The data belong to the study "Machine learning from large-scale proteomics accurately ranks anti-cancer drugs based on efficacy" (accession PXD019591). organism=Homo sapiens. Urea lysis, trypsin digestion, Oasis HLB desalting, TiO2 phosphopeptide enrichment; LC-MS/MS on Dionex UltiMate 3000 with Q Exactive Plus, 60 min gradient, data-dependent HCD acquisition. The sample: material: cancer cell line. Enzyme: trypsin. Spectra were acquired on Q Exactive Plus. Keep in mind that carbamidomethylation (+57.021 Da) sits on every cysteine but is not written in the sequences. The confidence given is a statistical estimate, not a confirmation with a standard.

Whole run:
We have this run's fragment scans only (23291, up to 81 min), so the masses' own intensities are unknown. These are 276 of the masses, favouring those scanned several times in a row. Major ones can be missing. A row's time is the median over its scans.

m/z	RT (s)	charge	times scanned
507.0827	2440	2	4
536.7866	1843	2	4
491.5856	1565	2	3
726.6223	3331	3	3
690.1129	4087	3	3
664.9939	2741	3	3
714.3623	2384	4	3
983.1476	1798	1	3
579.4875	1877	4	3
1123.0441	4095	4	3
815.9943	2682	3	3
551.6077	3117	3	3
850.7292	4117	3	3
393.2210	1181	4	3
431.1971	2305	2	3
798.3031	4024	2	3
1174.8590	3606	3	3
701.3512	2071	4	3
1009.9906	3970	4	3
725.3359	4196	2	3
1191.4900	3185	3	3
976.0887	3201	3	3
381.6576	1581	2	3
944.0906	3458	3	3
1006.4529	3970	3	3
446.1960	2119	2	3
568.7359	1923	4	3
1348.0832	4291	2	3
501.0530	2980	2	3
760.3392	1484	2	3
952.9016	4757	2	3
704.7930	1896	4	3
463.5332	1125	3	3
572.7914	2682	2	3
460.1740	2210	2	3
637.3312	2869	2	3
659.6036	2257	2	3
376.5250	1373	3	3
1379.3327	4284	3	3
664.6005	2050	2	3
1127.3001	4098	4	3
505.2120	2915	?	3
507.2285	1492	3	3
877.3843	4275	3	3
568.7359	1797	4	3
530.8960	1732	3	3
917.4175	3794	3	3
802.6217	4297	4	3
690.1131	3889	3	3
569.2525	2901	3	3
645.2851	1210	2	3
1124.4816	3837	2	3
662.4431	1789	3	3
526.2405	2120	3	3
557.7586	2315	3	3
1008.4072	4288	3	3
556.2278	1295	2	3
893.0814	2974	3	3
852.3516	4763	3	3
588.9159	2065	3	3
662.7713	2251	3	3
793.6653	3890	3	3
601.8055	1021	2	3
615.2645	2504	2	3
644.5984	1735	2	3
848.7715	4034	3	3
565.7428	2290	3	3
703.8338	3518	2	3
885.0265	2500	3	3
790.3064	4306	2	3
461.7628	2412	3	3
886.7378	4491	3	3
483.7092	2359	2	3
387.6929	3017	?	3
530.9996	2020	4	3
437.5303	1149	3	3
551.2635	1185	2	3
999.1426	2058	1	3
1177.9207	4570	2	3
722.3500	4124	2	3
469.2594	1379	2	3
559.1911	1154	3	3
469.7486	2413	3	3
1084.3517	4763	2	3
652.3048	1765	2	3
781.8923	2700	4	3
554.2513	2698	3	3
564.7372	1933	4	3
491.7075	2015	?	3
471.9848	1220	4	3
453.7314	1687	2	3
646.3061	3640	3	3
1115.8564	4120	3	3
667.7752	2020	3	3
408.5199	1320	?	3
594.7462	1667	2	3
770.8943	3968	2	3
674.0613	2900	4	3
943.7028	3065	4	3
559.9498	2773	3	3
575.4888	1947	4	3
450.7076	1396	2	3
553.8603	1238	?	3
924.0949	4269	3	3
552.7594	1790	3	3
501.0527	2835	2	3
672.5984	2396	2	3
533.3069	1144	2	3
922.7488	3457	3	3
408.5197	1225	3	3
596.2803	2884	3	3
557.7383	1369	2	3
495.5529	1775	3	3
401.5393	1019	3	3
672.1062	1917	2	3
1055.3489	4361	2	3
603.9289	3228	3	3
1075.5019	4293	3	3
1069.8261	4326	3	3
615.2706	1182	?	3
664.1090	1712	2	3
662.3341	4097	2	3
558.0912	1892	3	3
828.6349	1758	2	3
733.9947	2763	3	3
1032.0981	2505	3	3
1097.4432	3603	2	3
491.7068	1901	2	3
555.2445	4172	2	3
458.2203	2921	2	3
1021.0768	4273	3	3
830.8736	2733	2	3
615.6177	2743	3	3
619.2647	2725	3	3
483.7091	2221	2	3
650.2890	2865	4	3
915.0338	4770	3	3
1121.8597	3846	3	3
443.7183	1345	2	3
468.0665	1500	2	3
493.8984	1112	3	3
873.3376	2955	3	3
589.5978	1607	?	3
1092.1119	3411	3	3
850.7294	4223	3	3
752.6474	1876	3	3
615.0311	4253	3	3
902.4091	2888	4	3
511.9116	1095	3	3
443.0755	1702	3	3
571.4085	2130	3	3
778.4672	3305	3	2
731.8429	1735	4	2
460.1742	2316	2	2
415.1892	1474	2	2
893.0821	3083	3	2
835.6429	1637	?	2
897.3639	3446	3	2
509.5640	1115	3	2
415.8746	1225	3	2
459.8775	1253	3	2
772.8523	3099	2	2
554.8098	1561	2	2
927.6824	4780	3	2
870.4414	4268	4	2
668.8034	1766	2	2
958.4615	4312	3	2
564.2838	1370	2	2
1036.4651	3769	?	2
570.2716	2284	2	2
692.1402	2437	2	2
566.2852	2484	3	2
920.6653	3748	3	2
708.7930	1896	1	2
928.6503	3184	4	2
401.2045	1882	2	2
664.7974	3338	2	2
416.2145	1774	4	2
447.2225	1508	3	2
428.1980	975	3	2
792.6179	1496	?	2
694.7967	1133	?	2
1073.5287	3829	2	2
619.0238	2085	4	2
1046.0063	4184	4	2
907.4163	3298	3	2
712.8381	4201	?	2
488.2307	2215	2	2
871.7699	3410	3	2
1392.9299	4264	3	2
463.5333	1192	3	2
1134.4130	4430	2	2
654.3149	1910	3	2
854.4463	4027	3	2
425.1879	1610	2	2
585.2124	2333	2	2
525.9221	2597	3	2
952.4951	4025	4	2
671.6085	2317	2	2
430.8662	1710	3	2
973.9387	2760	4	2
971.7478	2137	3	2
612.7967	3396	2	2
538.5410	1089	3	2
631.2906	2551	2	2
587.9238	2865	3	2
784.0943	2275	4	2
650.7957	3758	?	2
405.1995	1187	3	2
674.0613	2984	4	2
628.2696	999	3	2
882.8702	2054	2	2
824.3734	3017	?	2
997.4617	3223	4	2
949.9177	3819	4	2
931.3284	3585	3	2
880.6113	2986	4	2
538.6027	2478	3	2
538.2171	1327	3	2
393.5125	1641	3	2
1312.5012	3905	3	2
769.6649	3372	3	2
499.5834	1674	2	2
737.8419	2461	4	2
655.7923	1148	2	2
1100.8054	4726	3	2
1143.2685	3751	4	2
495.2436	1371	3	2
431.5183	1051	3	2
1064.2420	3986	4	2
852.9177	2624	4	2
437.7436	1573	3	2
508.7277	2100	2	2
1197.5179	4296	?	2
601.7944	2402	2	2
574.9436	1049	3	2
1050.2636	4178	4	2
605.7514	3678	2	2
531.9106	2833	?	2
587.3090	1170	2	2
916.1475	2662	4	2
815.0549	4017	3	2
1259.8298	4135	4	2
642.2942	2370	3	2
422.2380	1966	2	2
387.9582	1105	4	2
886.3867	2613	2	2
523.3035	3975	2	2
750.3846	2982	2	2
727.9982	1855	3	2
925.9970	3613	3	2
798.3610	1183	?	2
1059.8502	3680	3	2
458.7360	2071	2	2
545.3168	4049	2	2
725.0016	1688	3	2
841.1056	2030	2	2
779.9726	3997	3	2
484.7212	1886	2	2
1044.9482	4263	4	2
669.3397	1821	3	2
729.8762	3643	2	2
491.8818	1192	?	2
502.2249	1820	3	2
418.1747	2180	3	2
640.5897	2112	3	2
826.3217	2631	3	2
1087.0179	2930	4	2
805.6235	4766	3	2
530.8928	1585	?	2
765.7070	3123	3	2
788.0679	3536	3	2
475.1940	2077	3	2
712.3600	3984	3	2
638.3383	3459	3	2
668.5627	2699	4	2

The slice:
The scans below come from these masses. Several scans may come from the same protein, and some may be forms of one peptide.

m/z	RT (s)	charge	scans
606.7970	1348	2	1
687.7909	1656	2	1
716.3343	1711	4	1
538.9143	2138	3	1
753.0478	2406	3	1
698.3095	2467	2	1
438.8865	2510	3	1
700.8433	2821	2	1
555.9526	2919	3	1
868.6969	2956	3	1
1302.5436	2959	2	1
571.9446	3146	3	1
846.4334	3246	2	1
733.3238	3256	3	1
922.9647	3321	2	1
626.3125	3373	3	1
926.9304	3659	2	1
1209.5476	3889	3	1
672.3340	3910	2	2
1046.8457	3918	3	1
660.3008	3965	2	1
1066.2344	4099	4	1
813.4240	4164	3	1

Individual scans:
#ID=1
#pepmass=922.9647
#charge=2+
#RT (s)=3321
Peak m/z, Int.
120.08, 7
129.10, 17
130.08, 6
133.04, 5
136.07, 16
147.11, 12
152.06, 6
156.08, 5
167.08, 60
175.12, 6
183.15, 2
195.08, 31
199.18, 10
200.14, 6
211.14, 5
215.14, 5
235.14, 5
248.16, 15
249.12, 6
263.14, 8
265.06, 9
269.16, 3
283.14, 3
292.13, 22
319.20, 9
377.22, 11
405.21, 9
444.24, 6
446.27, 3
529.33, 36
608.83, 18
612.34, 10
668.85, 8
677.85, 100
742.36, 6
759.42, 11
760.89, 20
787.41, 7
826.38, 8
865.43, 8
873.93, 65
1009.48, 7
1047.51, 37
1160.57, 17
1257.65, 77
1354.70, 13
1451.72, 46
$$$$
Annotated peaks:
y1 147.11
y2 248.16
y3 319.20
y5 529.33
y7 759.42
y8++ 444.24
y9 1047.51
y11 1257.65
y12 1354.70
y12++ 677.85
y1-H2O 129.10
y12-H2O++ 668.85
y14-H3PO4++ 760.89
a2 199.18
internal IP-CO 183.15
internal IP 211.14
internal PS[+79.9663] 265.06
imm C(cam) 133.04
Suggested sequence: LIPS[+79.9663]PPICQTEPLATK
Probability: 0.99
Alternatives: none
Protein: Methylcytosine dioxygenase TET2 (TET2, Q6N021)

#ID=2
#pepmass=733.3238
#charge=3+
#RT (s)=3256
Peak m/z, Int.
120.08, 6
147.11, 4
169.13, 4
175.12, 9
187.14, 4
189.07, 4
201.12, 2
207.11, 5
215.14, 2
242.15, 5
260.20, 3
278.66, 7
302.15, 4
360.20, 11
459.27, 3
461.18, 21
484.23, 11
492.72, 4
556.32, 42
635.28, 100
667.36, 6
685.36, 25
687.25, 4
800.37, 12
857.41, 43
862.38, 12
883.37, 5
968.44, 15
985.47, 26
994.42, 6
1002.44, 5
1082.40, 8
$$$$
Annotated peaks:
y1 175.12
y3 360.20
y4 459.27
y5 556.32
y5++ 278.66
y6 685.36
y8 857.41
y9 985.47
y9-NH3 968.44
y9-H2O++ 484.23
b6-H3PO4 687.25
b9-H3PO4 1002.44
b9-H2O 1082.40
internal LT-CO 187.14
internal LT 215.14
internal IQ 242.15
imm F 120.08
Suggested sequence: S[+79.9663]FSMHDLTTIQGDEPVGQR
Probability: 0.50
Alternatives: SFS[+79.9663]MHDLTTIQGDEPVGQR [0.45]
The fragments leave the site open.
Protein: Receptor expression-enhancing protein 3 (REEP3, Q6NUK4)

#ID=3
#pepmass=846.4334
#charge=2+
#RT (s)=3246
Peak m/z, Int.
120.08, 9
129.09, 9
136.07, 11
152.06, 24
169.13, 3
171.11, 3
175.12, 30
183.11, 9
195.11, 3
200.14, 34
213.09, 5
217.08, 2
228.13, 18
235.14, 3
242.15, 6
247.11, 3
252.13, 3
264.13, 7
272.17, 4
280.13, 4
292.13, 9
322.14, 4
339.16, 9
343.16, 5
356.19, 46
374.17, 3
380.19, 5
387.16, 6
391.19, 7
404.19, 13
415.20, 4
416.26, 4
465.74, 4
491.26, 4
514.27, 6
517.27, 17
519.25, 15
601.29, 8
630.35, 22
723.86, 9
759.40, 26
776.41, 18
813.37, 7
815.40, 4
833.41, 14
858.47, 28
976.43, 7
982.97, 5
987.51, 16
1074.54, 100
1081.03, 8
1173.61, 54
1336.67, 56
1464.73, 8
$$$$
Annotated peaks:
y1 175.12
y3 404.19
y4 517.27
y5 630.35
y6 759.40
y7 858.47
y8 987.51
y9 1074.54
y10 1173.61
y11 1336.67
y12 1464.73
b2 228.13
b3 356.19
b4 519.25
y3-NH3 387.16
y12-H2O++ 723.86
b3-NH3 339.16
b5-NH3 601.29
a2 200.14
a4 491.26
internal SE 217.08
internal LQ 242.15
internal QY-CO 264.13
internal QY 292.13
internal IND 343.16
internal QYV 391.19
Suggested sequence: NLQYVSEVEIINDR
Probability: 0.99
Alternatives: none
Protein: Protein LSM12 (LSM12, Q3MHD2)

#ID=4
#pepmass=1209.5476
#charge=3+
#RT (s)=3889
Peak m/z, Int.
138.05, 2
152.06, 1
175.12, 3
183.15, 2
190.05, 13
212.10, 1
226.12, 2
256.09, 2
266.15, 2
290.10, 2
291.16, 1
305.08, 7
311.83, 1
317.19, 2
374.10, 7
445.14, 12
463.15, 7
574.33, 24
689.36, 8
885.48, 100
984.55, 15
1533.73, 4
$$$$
Annotated peaks:
y1 175.12
y3 317.19
y6 574.33
y7 689.36
y9 885.48
y10 984.55
y15 1533.73
b1 190.05
b2 305.08
b4 463.15
b3-H2O 374.10
b4-H2O 445.14
internal PN 212.10
internal SDS 290.10
Suggested sequence: [+42.0106]-M[+15.9949]DSAGQDINLNS[+79.9663]PNKGLLSDSMTDVPVDTGVAAR
Probability: 0.55
Alternatives: [+42.0106]-M[+15.9949]DSAGQDINLNSPNKGLLS[+79.9663]DSMTDVPVDTGVAAR [0.20]; [+42.0106]-M[+15.9949]DS[+79.9663]AGQDINLNSPNKGLLSDSMTDVPVDTGVAAR [0.10]; [+42.0106]-M[+15.9949]DSAGQDINLNSPNKGLLSDS[+79.9663]MTDVPVDTGVAAR [0.05]
The fragments leave the site open.
Protein: Isoform 2 of Tumor protein D54 (TPD52L2, O43399-2) (or a close relative)

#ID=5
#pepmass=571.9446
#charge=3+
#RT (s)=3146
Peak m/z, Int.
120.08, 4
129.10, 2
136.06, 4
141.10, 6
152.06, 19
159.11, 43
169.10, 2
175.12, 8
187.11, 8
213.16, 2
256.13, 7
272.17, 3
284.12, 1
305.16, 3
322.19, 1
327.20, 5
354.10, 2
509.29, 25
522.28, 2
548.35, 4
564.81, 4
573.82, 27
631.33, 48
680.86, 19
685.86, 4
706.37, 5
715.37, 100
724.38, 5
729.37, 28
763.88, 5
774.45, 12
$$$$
Annotated peaks:
y1 175.12
y2 322.19
y4 548.35
y6 774.45
y8++ 509.29
y9++ 573.82
y10++ 631.33
y11++ 680.86
b2 187.11
b3 354.10
y2-NH3 305.16
y9-H2O++ 564.81
y12-H3PO4++ 715.37
b2-H2O 169.10
b3-H3PO4 256.13
a2 159.11
imm F 120.08
Suggested sequence: SVS[+79.9663]VDESRPELIFR
Probability: 0.95
Alternatives: none
Protein: Autophagy-related protein 2 homolog B (ATG2B, Q96BY7)

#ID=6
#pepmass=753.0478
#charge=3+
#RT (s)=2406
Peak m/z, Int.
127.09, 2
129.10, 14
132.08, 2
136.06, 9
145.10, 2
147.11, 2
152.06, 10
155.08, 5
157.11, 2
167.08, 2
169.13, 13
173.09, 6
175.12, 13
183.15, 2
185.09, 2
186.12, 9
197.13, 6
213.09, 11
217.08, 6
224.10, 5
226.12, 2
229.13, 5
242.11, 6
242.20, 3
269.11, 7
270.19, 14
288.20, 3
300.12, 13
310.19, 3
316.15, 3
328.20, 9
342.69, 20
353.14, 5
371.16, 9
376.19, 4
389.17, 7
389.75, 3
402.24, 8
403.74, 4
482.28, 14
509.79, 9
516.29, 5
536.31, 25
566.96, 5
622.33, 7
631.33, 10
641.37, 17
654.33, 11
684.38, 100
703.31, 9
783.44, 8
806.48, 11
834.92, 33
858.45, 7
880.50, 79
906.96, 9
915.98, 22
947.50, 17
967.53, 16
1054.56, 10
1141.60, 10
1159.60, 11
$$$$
Annotated peaks:
y1 175.12
y2 288.20
y4 516.29
y6 684.38
y6++ 342.69
y7 783.44
y8 880.50
y9 967.53
y10 1054.56
y11 1141.60
b2 270.19
y1-H2O 157.11
b2-NH3++ 127.09
b7-H3PO4 806.48
b7-H3PO4++ 403.74
b9-H3PO4++ 509.79
a2 242.20
internal SP-H2O 167.08
internal PV-CO 169.13
internal SP 185.09
internal PV 197.13
internal PD 213.09
internal PDS 300.12
Suggested sequence: RLPS[+79.9663]KELPDSSSPVPANNIR
Probability: 0.99
Alternatives: none
Protein: Poly(A) polymerase gamma (PAPOLG, Q9BWT3)

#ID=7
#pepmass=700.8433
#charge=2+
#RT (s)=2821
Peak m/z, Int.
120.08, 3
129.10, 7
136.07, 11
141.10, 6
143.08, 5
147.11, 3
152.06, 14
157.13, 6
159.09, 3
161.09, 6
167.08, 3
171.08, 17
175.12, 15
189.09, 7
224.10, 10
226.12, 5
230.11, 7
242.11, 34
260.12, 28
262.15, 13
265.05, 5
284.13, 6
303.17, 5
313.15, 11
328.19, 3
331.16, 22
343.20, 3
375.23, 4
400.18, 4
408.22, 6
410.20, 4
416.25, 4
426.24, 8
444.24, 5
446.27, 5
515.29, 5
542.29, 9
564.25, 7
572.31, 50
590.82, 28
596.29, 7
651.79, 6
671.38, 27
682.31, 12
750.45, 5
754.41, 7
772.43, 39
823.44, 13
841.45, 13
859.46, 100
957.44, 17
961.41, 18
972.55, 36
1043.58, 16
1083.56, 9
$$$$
Annotated peaks:
y1 175.12
y2 262.15
y3 375.23
y4 446.27
y9 957.44
b2 189.09
b3 260.12
b4 331.16
b5 444.24
y5-H3PO4 515.29
y6-H3PO4 572.31
y7-H3PO4 671.38
y8-H3PO4 772.43
y9-H3PO4 859.46
y10-H3PO4 972.55
y11-H3PO4 1043.58
b2-H2O 171.08
b3-H2O 242.11
b4-H2O 313.15
b5-H2O 426.24
a2 161.09
a4 303.17
a5 416.25
internal AA 143.08
internal SAA 230.11
internal SAAL 343.20
Suggested sequence: TSAALSTVGS[+79.9663]AISR
Probability: 0.99
Alternatives: none
Protein: Isoform 2 of Tumor protein D54 (TPD52L2, O43399-2) (or a close relative)

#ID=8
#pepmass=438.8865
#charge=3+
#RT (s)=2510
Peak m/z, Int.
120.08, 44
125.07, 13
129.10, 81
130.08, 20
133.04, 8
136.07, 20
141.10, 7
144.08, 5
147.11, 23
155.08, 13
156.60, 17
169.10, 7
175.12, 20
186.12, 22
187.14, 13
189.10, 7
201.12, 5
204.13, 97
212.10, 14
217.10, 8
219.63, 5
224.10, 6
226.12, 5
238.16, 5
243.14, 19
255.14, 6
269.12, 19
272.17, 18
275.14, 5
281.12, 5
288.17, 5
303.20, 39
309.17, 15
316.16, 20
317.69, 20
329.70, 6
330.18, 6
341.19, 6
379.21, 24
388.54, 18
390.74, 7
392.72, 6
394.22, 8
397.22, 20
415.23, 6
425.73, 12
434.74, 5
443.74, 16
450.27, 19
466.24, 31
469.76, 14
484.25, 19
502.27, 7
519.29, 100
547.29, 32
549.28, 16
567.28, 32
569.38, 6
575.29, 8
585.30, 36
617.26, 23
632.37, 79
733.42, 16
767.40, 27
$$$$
Annotated peaks:
y1 147.11
y2 204.13
y3 303.20
y4 450.27
y5 617.26
b2 186.12
b3 243.14
b5 397.22
b6 484.25
b7 585.30
y1-H2O 129.10
y1-NH3 130.08
y5-H3PO4 519.29
y6-H3PO4 632.37
y7-H3PO4 733.42
b2-NH3 169.10
b3-NH3 226.12
b5-H2O 379.21
b6-H2O 466.24
b7-H2O 567.28
b9-H3PO4 767.40
internal GP 155.08
internal GGP 212.10
internal GGPG 269.12
imm F 120.08
Suggested sequence: KGGPGSTLS[+79.9663]FVGK
Probability: 0.99
Alternatives: none
Protein: Telomerase RNA component interacting RNase (TRIR, Q9BQ61)

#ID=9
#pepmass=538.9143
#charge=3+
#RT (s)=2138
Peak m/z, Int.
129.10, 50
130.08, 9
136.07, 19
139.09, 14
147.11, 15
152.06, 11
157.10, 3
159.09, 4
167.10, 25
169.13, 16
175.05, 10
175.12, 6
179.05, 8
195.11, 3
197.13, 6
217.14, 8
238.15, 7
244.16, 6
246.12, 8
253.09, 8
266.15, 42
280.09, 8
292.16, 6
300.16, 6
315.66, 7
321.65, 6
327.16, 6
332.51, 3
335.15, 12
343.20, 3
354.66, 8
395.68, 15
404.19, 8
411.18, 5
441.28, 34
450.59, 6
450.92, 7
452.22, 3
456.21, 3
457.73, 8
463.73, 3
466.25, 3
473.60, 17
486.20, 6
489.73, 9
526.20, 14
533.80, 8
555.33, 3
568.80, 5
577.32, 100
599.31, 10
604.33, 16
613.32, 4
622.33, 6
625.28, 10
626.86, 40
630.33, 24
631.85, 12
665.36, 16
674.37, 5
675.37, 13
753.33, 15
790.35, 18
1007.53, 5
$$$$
Annotated peaks:
y1 147.11
b3 411.18
b4 526.20
b5 625.28
b6 753.33
y1-H2O 129.10
y6-H3PO4 665.36
y11-H3PO4++ 622.33
a2 246.12
imm W 159.09
Suggested sequence: SWHDVQVS[+79.9663]SAYKK
Probability: 0.45
Alternatives: SWHDVQVSS[+79.9663]AYKK [0.45]
The fragments leave the site open.
Protein: Isoform 2 of Tumor protein D54 (TPD52L2, O43399-2) (or a close relative)

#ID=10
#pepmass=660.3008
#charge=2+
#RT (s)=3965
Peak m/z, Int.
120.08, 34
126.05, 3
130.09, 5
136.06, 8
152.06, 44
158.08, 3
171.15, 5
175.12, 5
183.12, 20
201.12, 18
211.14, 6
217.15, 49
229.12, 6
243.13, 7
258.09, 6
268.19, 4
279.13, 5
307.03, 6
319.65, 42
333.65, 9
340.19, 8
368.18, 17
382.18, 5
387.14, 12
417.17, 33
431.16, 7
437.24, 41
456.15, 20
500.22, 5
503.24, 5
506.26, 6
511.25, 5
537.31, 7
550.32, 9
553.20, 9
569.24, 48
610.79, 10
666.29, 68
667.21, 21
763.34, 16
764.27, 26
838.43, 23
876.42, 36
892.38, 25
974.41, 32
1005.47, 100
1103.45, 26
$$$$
Annotated peaks:
y2 217.15
b2 211.14
b4 500.22
b5 667.21
b6 764.27
b8 974.41
b9 1103.45
b5-H3PO4 569.24
b6-H3PO4 666.29
b7-H3PO4 763.34
b8-H3PO4 876.42
b9-H3PO4 1005.47
internal EV-CO 201.12
internal EV 229.12
internal LE 243.13
internal PC 258.09
internal PLE 340.19
internal PPLE 437.24
Suggested sequence: IPCES[+79.9663]PPLEVV
Probability: 0.95
Alternatives: none
Protein: Proliferation marker protein Ki-67 (MKI67, P46013)

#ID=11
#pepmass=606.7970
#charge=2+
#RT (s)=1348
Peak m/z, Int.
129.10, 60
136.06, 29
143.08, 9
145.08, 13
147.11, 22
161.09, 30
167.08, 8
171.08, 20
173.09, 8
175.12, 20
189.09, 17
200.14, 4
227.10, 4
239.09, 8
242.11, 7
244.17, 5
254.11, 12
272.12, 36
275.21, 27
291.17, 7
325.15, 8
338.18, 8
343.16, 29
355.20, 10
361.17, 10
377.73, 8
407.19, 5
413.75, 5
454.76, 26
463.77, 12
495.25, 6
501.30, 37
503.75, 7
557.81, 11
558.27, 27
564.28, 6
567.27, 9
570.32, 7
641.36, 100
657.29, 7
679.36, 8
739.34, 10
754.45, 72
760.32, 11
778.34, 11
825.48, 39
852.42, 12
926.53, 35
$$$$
Annotated peaks:
y1 147.11
y2 275.21
y4 501.30
y6 739.34
y7 852.42
b2 189.09
b4 361.17
y1-H2O 129.10
y5-H3PO4 570.32
y6-H3PO4 641.36
y7-H3PO4 754.45
y7-H3PO4++ 377.73
y8-H3PO4 825.48
y9-H3PO4 926.53
y9-H3PO4++ 463.77
y9-H2O++ 503.75
b2-H2O 171.08
b3-H2O 272.12
b4-H2O 343.16
a2 161.09
parent-H3PO4++ 557.81
internal TA 173.09
internal PE 227.10
internal PEK 355.20
Suggested sequence: TSTAIAS[+79.9663]PEKK
Probability: 0.99
Alternatives: none
Protein: Nucleolar protein 58 (NOP58, Q9Y2X3)

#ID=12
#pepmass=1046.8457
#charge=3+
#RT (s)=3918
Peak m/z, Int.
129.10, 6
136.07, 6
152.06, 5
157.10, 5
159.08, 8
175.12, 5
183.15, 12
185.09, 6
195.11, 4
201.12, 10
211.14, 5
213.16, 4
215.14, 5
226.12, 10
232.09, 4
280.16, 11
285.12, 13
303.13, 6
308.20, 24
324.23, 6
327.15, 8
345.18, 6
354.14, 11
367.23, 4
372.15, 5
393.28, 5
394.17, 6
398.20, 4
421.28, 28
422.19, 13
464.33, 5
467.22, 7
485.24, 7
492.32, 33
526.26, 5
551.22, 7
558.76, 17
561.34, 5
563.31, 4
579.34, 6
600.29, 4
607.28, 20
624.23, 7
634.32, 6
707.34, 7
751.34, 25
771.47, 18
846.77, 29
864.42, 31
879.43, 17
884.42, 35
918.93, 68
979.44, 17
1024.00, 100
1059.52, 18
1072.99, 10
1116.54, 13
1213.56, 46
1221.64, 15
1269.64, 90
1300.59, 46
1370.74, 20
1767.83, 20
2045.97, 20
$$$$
Annotated peaks:
y1 175.12
y3 422.19
y4 551.22
y6 751.34
y7 864.42
y8 979.44
y9++ 558.76
y10 1213.56
y10++ 607.28
y11 1300.59
y12++ 707.34
y16 1767.83
y16++ 884.42
y19++ 1072.99
b4 303.13
b7 600.29
y17-H3PO4++ 918.93
y19-H3PO4++ 1024.00
y20-H3PO4++ 1059.52
y24-H3PO4++ 1269.64
b4-H2O 285.12
b5-H2O 398.20
b6-H2O 485.24
internal SP-CO 157.10
internal PI-CO 183.15
internal SP 185.09
internal PP 195.11
internal SL 201.12
internal PI 211.14
internal PGA 226.12
internal SGS 232.09
internal PPI 308.20
internal PIL 324.23
internal SGSL 345.18
internal PPIL 421.28
internal PPILA 492.32
Suggested sequence: ASGSLSPPILAPLS[+79.9663]PGAEISPHDLSLESCR
Probability: 0.99
Alternatives: none
Protein: SH2B adapter protein 1 (SH2B1, Q9NRF2)

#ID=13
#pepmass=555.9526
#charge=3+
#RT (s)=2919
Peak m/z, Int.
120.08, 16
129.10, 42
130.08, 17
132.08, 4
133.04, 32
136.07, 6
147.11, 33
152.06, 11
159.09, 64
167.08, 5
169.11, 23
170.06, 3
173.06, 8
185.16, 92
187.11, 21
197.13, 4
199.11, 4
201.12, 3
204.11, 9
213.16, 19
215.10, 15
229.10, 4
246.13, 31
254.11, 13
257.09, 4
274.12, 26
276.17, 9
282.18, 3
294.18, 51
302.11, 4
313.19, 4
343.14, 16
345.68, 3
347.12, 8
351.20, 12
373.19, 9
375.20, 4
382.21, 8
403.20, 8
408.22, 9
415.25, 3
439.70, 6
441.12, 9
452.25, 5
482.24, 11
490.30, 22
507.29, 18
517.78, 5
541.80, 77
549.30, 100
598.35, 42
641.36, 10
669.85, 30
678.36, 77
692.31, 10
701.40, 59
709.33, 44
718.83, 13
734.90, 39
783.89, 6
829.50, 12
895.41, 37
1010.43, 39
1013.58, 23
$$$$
Annotated peaks:
y1 147.11
y2 294.18
y3++ 197.13
y4 490.30
y6 701.40
y6++ 351.20
y7 829.50
y7++ 415.25
y9 1013.58
y9++ 507.29
y13++ 783.89
b2 213.16
b3 373.19
y1-H2O 129.10
y2-H2O 276.17
y10-H3PO4++ 541.80
y11-H3PO4++ 598.35
y12-H3PO4++ 678.36
y12-NH3++ 718.83
y13-H3PO4++ 734.90
a2 185.16
internal LC-CO 246.13
internal LC 274.12
internal PSK 313.19
internal PNPV 408.22
internal CIS[+79.9663] 441.12
imm F 120.08
imm C(cam) 133.04
Suggested sequence: VLCIS[+79.9663]PSKPNPVFK
Probability: 0.99
Alternatives: none
Protein: Nuclear respiratory factor 1 (NRF1, Q16656)

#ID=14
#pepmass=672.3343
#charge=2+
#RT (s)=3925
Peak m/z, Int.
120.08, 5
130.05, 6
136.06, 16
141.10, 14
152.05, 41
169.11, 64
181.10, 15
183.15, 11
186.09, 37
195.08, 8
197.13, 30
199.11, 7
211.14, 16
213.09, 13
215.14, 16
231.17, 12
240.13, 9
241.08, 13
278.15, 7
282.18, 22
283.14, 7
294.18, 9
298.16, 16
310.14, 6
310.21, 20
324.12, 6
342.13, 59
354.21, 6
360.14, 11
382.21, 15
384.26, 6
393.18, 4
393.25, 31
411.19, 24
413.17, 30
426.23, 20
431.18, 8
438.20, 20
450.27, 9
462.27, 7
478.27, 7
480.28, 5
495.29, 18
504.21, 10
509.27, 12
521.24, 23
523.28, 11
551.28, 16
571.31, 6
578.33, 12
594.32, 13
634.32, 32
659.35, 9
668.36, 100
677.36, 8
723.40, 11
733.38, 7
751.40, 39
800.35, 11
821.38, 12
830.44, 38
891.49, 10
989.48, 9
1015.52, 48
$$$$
Annotated peaks:
y2 231.17
y5 571.31
y6 668.36
b2 186.09
b3 283.14
b4 382.21
b5 495.29
y7-H3PO4 751.40
b5-NH3 478.27
b6-H3PO4 578.33
b10-H3PO4 1015.52
a4 354.21
internal PPD 310.14
internal PVL 310.21
internal PPDQ 438.20
internal PPDQL 551.28
Suggested sequence: GQPVLT[+79.9663]PPDQLV
Probability: 0.99
Alternatives: none
Protein: Protein kinase C alpha type (PRKCA, P17252)

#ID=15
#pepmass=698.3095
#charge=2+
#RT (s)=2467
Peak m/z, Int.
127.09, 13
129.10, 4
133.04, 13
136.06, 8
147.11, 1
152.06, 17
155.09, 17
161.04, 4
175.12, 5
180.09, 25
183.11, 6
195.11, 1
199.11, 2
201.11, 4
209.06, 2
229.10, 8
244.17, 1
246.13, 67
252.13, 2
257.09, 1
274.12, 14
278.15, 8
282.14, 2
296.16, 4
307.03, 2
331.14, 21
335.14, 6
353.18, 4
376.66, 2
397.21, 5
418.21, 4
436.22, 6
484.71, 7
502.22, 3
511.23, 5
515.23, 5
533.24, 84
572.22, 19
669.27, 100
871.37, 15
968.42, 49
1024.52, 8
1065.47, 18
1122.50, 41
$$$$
Annotated peaks:
y1 175.12
y4 572.22
y5 669.27
y7 871.37
y8 968.42
y8++ 484.71
y9 1065.47
y9++ 533.24
y10 1122.50
b2 274.12
b3 331.14
y6-H2O++ 376.66
a1 133.04
a2 246.13
internal PP 195.11
internal PT 199.11
internal GPP 252.13
internal PPT-H2O 278.15
internal PPT 296.16
internal GPPT 353.18
internal PPTT 397.21
Suggested sequence: CLGPPTTPGPY[+79.9663]R
Probability: 0.99
Alternatives: none
Protein: DNA-3-methyladenine glycosylase (MPG, P29372)

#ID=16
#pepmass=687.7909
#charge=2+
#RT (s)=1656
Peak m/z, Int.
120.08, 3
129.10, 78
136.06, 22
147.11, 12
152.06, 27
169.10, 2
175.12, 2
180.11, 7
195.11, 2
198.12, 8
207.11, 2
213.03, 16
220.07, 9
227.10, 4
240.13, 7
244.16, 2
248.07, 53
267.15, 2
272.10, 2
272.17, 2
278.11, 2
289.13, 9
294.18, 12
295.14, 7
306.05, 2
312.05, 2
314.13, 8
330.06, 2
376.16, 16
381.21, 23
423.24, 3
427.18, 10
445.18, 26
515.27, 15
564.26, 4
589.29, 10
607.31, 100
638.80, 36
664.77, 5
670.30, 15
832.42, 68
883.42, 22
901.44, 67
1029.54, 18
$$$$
Annotated peaks:
y1 147.11
y2 294.18
y3 381.21
y5 607.31
y7 832.42
y9++ 564.26
b2 248.07
b3 376.16
y1-H2O 129.10
y5-H2O 589.29
y8-H3PO4 901.44
y9-H3PO4 1029.54
y9-H3PO4++ 515.27
b4-H3PO4 445.18
b6-H3PO4 670.30
a2 220.07
parent-H3PO4++ 638.80
internal PE 227.10
internal CK 289.13
internal PES 314.13
imm F 120.08
Suggested sequence: SCKS[+79.9663]PQPESFK
Probability: 0.99
Alternatives: none
Protein: Proliferation marker protein Ki-67 (MKI67, P46013)

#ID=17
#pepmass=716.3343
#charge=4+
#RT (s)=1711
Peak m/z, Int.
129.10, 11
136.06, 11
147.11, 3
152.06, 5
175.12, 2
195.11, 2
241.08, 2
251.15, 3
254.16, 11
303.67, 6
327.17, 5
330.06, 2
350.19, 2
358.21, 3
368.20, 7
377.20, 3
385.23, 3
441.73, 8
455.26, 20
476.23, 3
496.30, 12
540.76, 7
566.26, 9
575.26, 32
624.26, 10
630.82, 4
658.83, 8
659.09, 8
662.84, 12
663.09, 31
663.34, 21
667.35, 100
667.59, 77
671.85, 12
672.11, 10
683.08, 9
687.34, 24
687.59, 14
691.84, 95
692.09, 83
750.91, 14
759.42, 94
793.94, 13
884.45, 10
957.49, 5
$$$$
Annotated peaks:
y1 147.11
y3 358.21
y4 455.26
y13++ 759.42
b2 254.16
b3 368.20
b4 496.30
b6++ 377.20
b7++ 441.73
y1-H2O 129.10
y13-NH3++ 750.91
y14-H3PO4++ 793.94
b3-H2O 350.19
b5-H2O++ 303.67
b8-H3PO4++ 476.23
b9-H3PO4++ 540.76
b10-H3PO4++ 624.26
parent-H3PO4++++ 691.84
parent-H3PO4++++ iso1 692.09
Suggested sequence: RPNKQEES[+79.9663]ES[+79.9663]PVERPLKENPPNK
Probability: 0.99
Alternatives: none
Protein: SRSF protein kinase 1 (SRPK1, Q96SB4)

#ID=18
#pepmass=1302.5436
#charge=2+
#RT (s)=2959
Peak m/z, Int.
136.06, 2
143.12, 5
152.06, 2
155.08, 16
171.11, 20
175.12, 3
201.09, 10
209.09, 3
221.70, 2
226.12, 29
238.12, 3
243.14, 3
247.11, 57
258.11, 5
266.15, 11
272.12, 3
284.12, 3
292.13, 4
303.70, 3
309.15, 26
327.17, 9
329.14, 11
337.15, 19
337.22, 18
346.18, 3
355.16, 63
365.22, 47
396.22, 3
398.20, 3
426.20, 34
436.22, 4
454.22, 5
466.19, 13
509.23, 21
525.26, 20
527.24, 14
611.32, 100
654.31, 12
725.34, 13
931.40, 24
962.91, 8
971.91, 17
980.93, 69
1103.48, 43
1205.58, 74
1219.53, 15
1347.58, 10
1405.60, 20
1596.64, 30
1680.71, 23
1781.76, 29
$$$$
Annotated peaks:
y2 247.11
y3 346.18
y6 611.32
b2 171.11
b5 454.22
b6 525.26
b7 654.31
b8 725.34
y12-H3PO4 1219.53
y14-H3PO4 1405.60
y17-H3PO4 1680.71
y18-H3PO4 1781.76
b5-H2O 436.22
a2 143.12
internal PGA 226.12
internal GAE 258.11
internal PPA 266.15
internal AEA 272.12
internal EPG 284.12
internal GAEA 329.14
internal AEPG 355.16
internal PPAV 365.22
internal PGAEA 426.20
internal PGAEAT 527.24
Suggested sequence: VAEPGAEATSSTGEESGS[+79.9663]EHPPAVPM
Probability: 0.60
Alternatives: VAEPGAEATSSTGEES[+79.9663]GSEHPPAVPM [0.30]
The fragments leave the site open.
Protein: Ribosomal RNA processing protein 1 homolog B (RRP1B, Q14684)

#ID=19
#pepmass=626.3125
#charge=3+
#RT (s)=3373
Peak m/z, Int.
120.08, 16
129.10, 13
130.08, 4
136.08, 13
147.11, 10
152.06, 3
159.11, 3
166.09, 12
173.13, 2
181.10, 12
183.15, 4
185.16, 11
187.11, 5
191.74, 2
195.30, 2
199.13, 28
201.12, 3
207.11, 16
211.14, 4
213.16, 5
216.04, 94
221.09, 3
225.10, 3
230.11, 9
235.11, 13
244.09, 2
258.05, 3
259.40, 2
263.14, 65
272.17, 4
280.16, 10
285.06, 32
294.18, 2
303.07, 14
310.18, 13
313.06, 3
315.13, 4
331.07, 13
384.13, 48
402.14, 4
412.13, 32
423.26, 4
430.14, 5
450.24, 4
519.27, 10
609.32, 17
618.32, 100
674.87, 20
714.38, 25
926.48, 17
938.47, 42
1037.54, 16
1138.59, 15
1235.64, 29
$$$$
Annotated peaks:
y1 147.11
y2 310.18
y3 423.26
y6 714.38
y8 938.47
y9 1037.54
y9++ 519.27
y10 1138.59
y11 1235.64
y11++ 618.32
y12++ 674.87
b2 331.07
b3 430.14
y1-H2O 129.10
y1-NH3 130.08
y11-H2O++ 609.32
b2-H2O 313.06
b3-H2O 412.13
a1 216.04
a2 303.07
a3 402.14
internal SV-CO 159.11
internal TV-CO 173.13
internal LP-CO 183.15
internal VL-CO 185.16
internal SV 187.11
internal TV 201.12
internal LP 211.14
internal VL 213.16
internal SH 225.10
imm F 120.08
imm Y 136.08
Suggested sequence: Y[+79.9663]SVVLPTVSHSGFLYK
Probability: 0.75
Alternatives: YS[+79.9663]VVLPTVSHSGFLYK [0.25]
The fragments leave the site open.
Protein: Arf-GAP with Rho-GAP domain, ANK repeat and PH domain-containing protein 1 (ARAP1, Q96P48)

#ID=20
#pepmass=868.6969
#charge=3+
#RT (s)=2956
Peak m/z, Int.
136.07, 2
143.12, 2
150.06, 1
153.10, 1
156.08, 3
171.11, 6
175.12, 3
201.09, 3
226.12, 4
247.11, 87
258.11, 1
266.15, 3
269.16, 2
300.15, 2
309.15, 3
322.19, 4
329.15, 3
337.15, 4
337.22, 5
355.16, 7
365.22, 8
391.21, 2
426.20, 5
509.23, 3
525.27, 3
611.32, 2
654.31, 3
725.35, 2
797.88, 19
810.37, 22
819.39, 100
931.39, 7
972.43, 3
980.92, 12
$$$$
Annotated peaks:
y1 150.06
y2 247.11
y6 611.32
b2 171.11
b3 300.15
b6 525.27
b7 654.31
b8 725.35
b2-H2O 153.10
a2 143.12
internal PGA 226.12
internal GAE 258.11
internal PPA 266.15
internal AEPG 355.16
internal PPAV 365.22
internal PGAEA 426.20
Suggested sequence: VAEPGAEATSSTGEESGS[+79.9663]EHPPAVPM
Probability: 0.25
Alternatives: VAEPGAEATSSTGEES[+79.9663]GSEHPPAVPM [0.25]; VAEPGAEATSS[+79.9663]TGEESGSEHPPAVPM [0.10]; VAEPGAEATS[+79.9663]STGEESGSEHPPAVPM [0.10]
The fragments leave the site open.
Protein: Ribosomal RNA processing protein 1 homolog B (RRP1B, Q14684), if the peptide is right

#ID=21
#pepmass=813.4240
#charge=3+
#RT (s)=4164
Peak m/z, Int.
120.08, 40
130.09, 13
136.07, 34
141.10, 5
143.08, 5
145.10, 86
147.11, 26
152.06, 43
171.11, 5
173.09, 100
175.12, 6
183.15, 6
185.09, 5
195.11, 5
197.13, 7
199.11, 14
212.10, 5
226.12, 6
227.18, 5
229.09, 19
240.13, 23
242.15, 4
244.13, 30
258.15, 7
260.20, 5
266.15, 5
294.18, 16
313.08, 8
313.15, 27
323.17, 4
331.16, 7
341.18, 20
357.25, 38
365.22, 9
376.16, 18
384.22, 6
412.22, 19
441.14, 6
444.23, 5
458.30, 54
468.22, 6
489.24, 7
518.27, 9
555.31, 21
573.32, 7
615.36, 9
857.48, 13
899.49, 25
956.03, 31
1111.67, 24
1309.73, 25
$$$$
Annotated peaks:
y1 147.11
y2 260.20
y3 357.25
y4 458.30
y5 573.32
y10 1111.67
b2 173.09
b3 244.13
b4 331.16
y1-NH3 130.09
y5-H2O 555.31
y12-H3PO4 1309.73
y16-H3PO4++ 899.49
y17-H3PO4++ 956.03
b3-H2O 226.12
b4-H2O 313.15
b5-H2O 412.22
a2 145.10
internal AA 143.08
internal TP-CO 171.11
internal PS 185.09
internal TP 199.11
internal LL 227.18
internal NN 229.09
internal ASV-H2O 240.13
internal ASV 258.15
internal NNF 376.16
imm F 120.08
Suggested sequence: TAASVLNNFIES[+79.9663]PSKLLDTPIK
Probability: 0.98
Alternatives: none
Protein: Methylcytosine dioxygenase TET2 (TET2, Q6N021)

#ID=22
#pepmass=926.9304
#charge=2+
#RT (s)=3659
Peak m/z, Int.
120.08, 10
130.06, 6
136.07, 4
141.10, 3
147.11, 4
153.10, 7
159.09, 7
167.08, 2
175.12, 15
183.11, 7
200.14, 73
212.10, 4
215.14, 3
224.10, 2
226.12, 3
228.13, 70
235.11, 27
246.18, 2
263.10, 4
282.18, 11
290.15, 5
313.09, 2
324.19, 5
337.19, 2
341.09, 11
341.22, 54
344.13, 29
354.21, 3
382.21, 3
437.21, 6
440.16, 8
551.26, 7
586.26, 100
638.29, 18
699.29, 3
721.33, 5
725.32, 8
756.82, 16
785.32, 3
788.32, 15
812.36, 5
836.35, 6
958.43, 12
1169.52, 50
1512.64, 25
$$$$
Annotated peaks:
y1 147.11
y2 246.18
y4 586.26
y6 788.32
y8 958.43
y10 1169.52
y13 1512.64
y13++ 756.82
b2 228.13
b3 341.22
y12-H2O++ 699.29
b3-NH3 324.19
a2 200.14
internal PN 212.10
internal PY[+79.9663]-CO 313.09
internal PY[+79.9663] 341.09
internal PMD 344.13
internal PNGL 382.21
internal PY[+79.9663]V 440.16
Suggested sequence: NLIPMDPNGLSDPY[+79.9663]VK
Probability: 0.99
Alternatives: none
Protein: Protein kinase C alpha type (PRKCA, P17252) (or a close relative)

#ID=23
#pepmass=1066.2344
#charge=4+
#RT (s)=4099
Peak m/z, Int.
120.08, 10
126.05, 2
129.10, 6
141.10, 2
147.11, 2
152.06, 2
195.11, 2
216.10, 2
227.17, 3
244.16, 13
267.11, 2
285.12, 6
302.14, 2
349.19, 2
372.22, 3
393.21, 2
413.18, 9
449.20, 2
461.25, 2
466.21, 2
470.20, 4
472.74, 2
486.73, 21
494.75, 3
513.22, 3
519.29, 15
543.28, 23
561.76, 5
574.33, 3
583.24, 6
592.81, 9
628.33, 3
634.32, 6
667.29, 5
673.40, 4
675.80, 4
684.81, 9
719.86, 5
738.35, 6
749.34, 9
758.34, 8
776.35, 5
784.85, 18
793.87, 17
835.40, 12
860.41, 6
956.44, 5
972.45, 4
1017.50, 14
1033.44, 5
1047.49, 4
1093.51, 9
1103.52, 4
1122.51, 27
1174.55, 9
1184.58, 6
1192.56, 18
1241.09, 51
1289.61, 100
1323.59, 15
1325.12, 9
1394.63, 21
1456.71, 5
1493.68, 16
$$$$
Annotated peaks:
y1 147.11
y2 244.16
y4 372.22
y5 519.29
y6 634.32
y7 749.34
y9++ 513.22
y10 1122.51
y10++ 561.76
y12 1323.59
y13 1394.63
y14 1493.68
y20++ 1093.51
y22++ 1192.56
y23++ 1241.09
y24++ 1289.61
y25++ 1325.12
b29+++ 1047.49
y1-H2O 129.10
y14-H2O++ 738.35
b3-H3PO4 285.12
b4-H3PO4 413.18
b5-H3PO4 470.20
b13-H3PO4++ 684.81
b14-H3PO4++ 758.34
b15-H3PO4++ 793.87
internal PP 195.11
internal NT 216.10
internal PPPT 393.21
imm F 120.08
Suggested sequence: S[+79.9663]NTQGPAYSHLTEFAPPPTPMVDHLVASNPFEDDFGAPK
Probability: 0.35
Alternatives: SNTQGPAYS[+79.9663]HLTEFAPPPTPMVDHLVASNPFEDDFGAPK [0.25]; SNT[+79.9663]QGPAYSHLTEFAPPPTPMVDHLVASNPFEDDFGAPK [0.25]; SNTQGPAYSHLT[+79.9663]EFAPPPTPMVDHLVASNPFEDDFGAPK [0.15]
The fragments leave the site open.
Protein: Pygopus homolog 2 (PYGO2, Q9BRQ0)

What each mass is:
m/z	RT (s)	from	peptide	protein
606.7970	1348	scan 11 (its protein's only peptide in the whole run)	TSTAIAS[+79.9663]PEKK	NOP58 (rests on one peptide)
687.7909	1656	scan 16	SCKS[+79.9663]PQPESFK	MKI67
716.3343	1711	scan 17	RPNKQEES[+79.9663]ES[+79.9663]PVERPLKENPPNK	SRPK1
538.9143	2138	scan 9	SWHDVQVS[+79.9663]SAYKK (site uncertain)	TPD52L2 (or a close relative)
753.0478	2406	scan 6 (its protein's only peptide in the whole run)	RLPS[+79.9663]KELPDSSSPVPANNIR	PAPOLG (rests on one peptide)
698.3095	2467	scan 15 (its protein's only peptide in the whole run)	CLGPPTTPGPY[+79.9663]R	MPG (rests on one peptide)
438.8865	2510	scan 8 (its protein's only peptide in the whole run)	KGGPGSTLS[+79.9663]FVGK	TRIR (rests on one peptide)
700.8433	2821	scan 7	TSAALSTVGS[+79.9663]AISR	TPD52L2 (or a close relative)
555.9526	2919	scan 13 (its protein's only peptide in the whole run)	VLCIS[+79.9663]PSKPNPVFK	NRF1 (rests on one peptide)
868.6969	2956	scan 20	VAEPGAEATSSTGEESGS[+79.9663]EHPPAVPM (only a guess)	RRP1B, if the peptide is right
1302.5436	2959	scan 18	VAEPGAEATSSTGEESGS[+79.9663]EHPPAVPM (site uncertain)	RRP1B
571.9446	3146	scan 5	SVS[+79.9663]VDESRPELIFR	ATG2B
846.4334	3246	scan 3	NLQYVSEVEIINDR	LSM12
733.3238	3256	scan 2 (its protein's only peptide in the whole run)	S[+79.9663]FSMHDLTTIQGDEPVGQR (site uncertain)	REEP3 (rests on one peptide)
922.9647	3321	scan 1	LIPS[+79.9663]PPICQTEPLATK	TET2
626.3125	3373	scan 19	Y[+79.9663]SVVLPTVSHSGFLYK (site uncertain)	ARAP1
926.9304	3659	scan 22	NLIPMDPNGLSDPY[+79.9663]VK	PRKCA (or a close relative)
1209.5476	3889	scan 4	[+42.0106]-M[+15.9949]DSAGQDINLNS[+79.9663]PNKGLLSDSMTDVPVDTGVAAR (site uncertain)	TPD52L2 (or a close relative)
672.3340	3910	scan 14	GQPVLT[+79.9663]PPDQLV	PRKCA
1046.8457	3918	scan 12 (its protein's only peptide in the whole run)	ASGSLSPPILAPLS[+79.9663]PGAEISPHDLSLESCR	SH2B1 (rests on one peptide)
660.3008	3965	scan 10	IPCES[+79.9663]PPLEVV	MKI67
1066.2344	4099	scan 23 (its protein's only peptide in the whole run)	S[+79.9663]NTQGPAYSHLTEFAPPPTPMVDHLVASNPFEDDFGAPK (site uncertain)	PYGO2 (rests on one peptide)
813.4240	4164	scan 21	TAASVLNNFIES[+79.9663]PSKLLDTPIK	TET2

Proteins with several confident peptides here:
- Scans 1 and 21: 2 peptides of Methylcytosine dioxygenase TET2 (TET2, Q6N021). These scans cover residues 18-33 and 1096-1117 of its 2002 residues.
- Scans 4, 7 and 9: 3 peptides of Isoform 2 of Tumor protein D54 (TPD52L2, O43399-2). These scans cover residues 1-34, 96-108 and 120-133 of its 186 residues. Each could also come from a close relative.
- Scans 10 and 16: 2 peptides of Proliferation marker protein Ki-67 (MKI67, P46013). These scans cover residues 2463-2473 and 2704-2714 of its 3256 residues.
- Scans 14 and 22: 2 peptides of Protein kinase C alpha type (PRKCA, P17252). These scans cover residues 182-197 and 633-644 of its 672 residues. 1 of the peptides could also come from a close relative.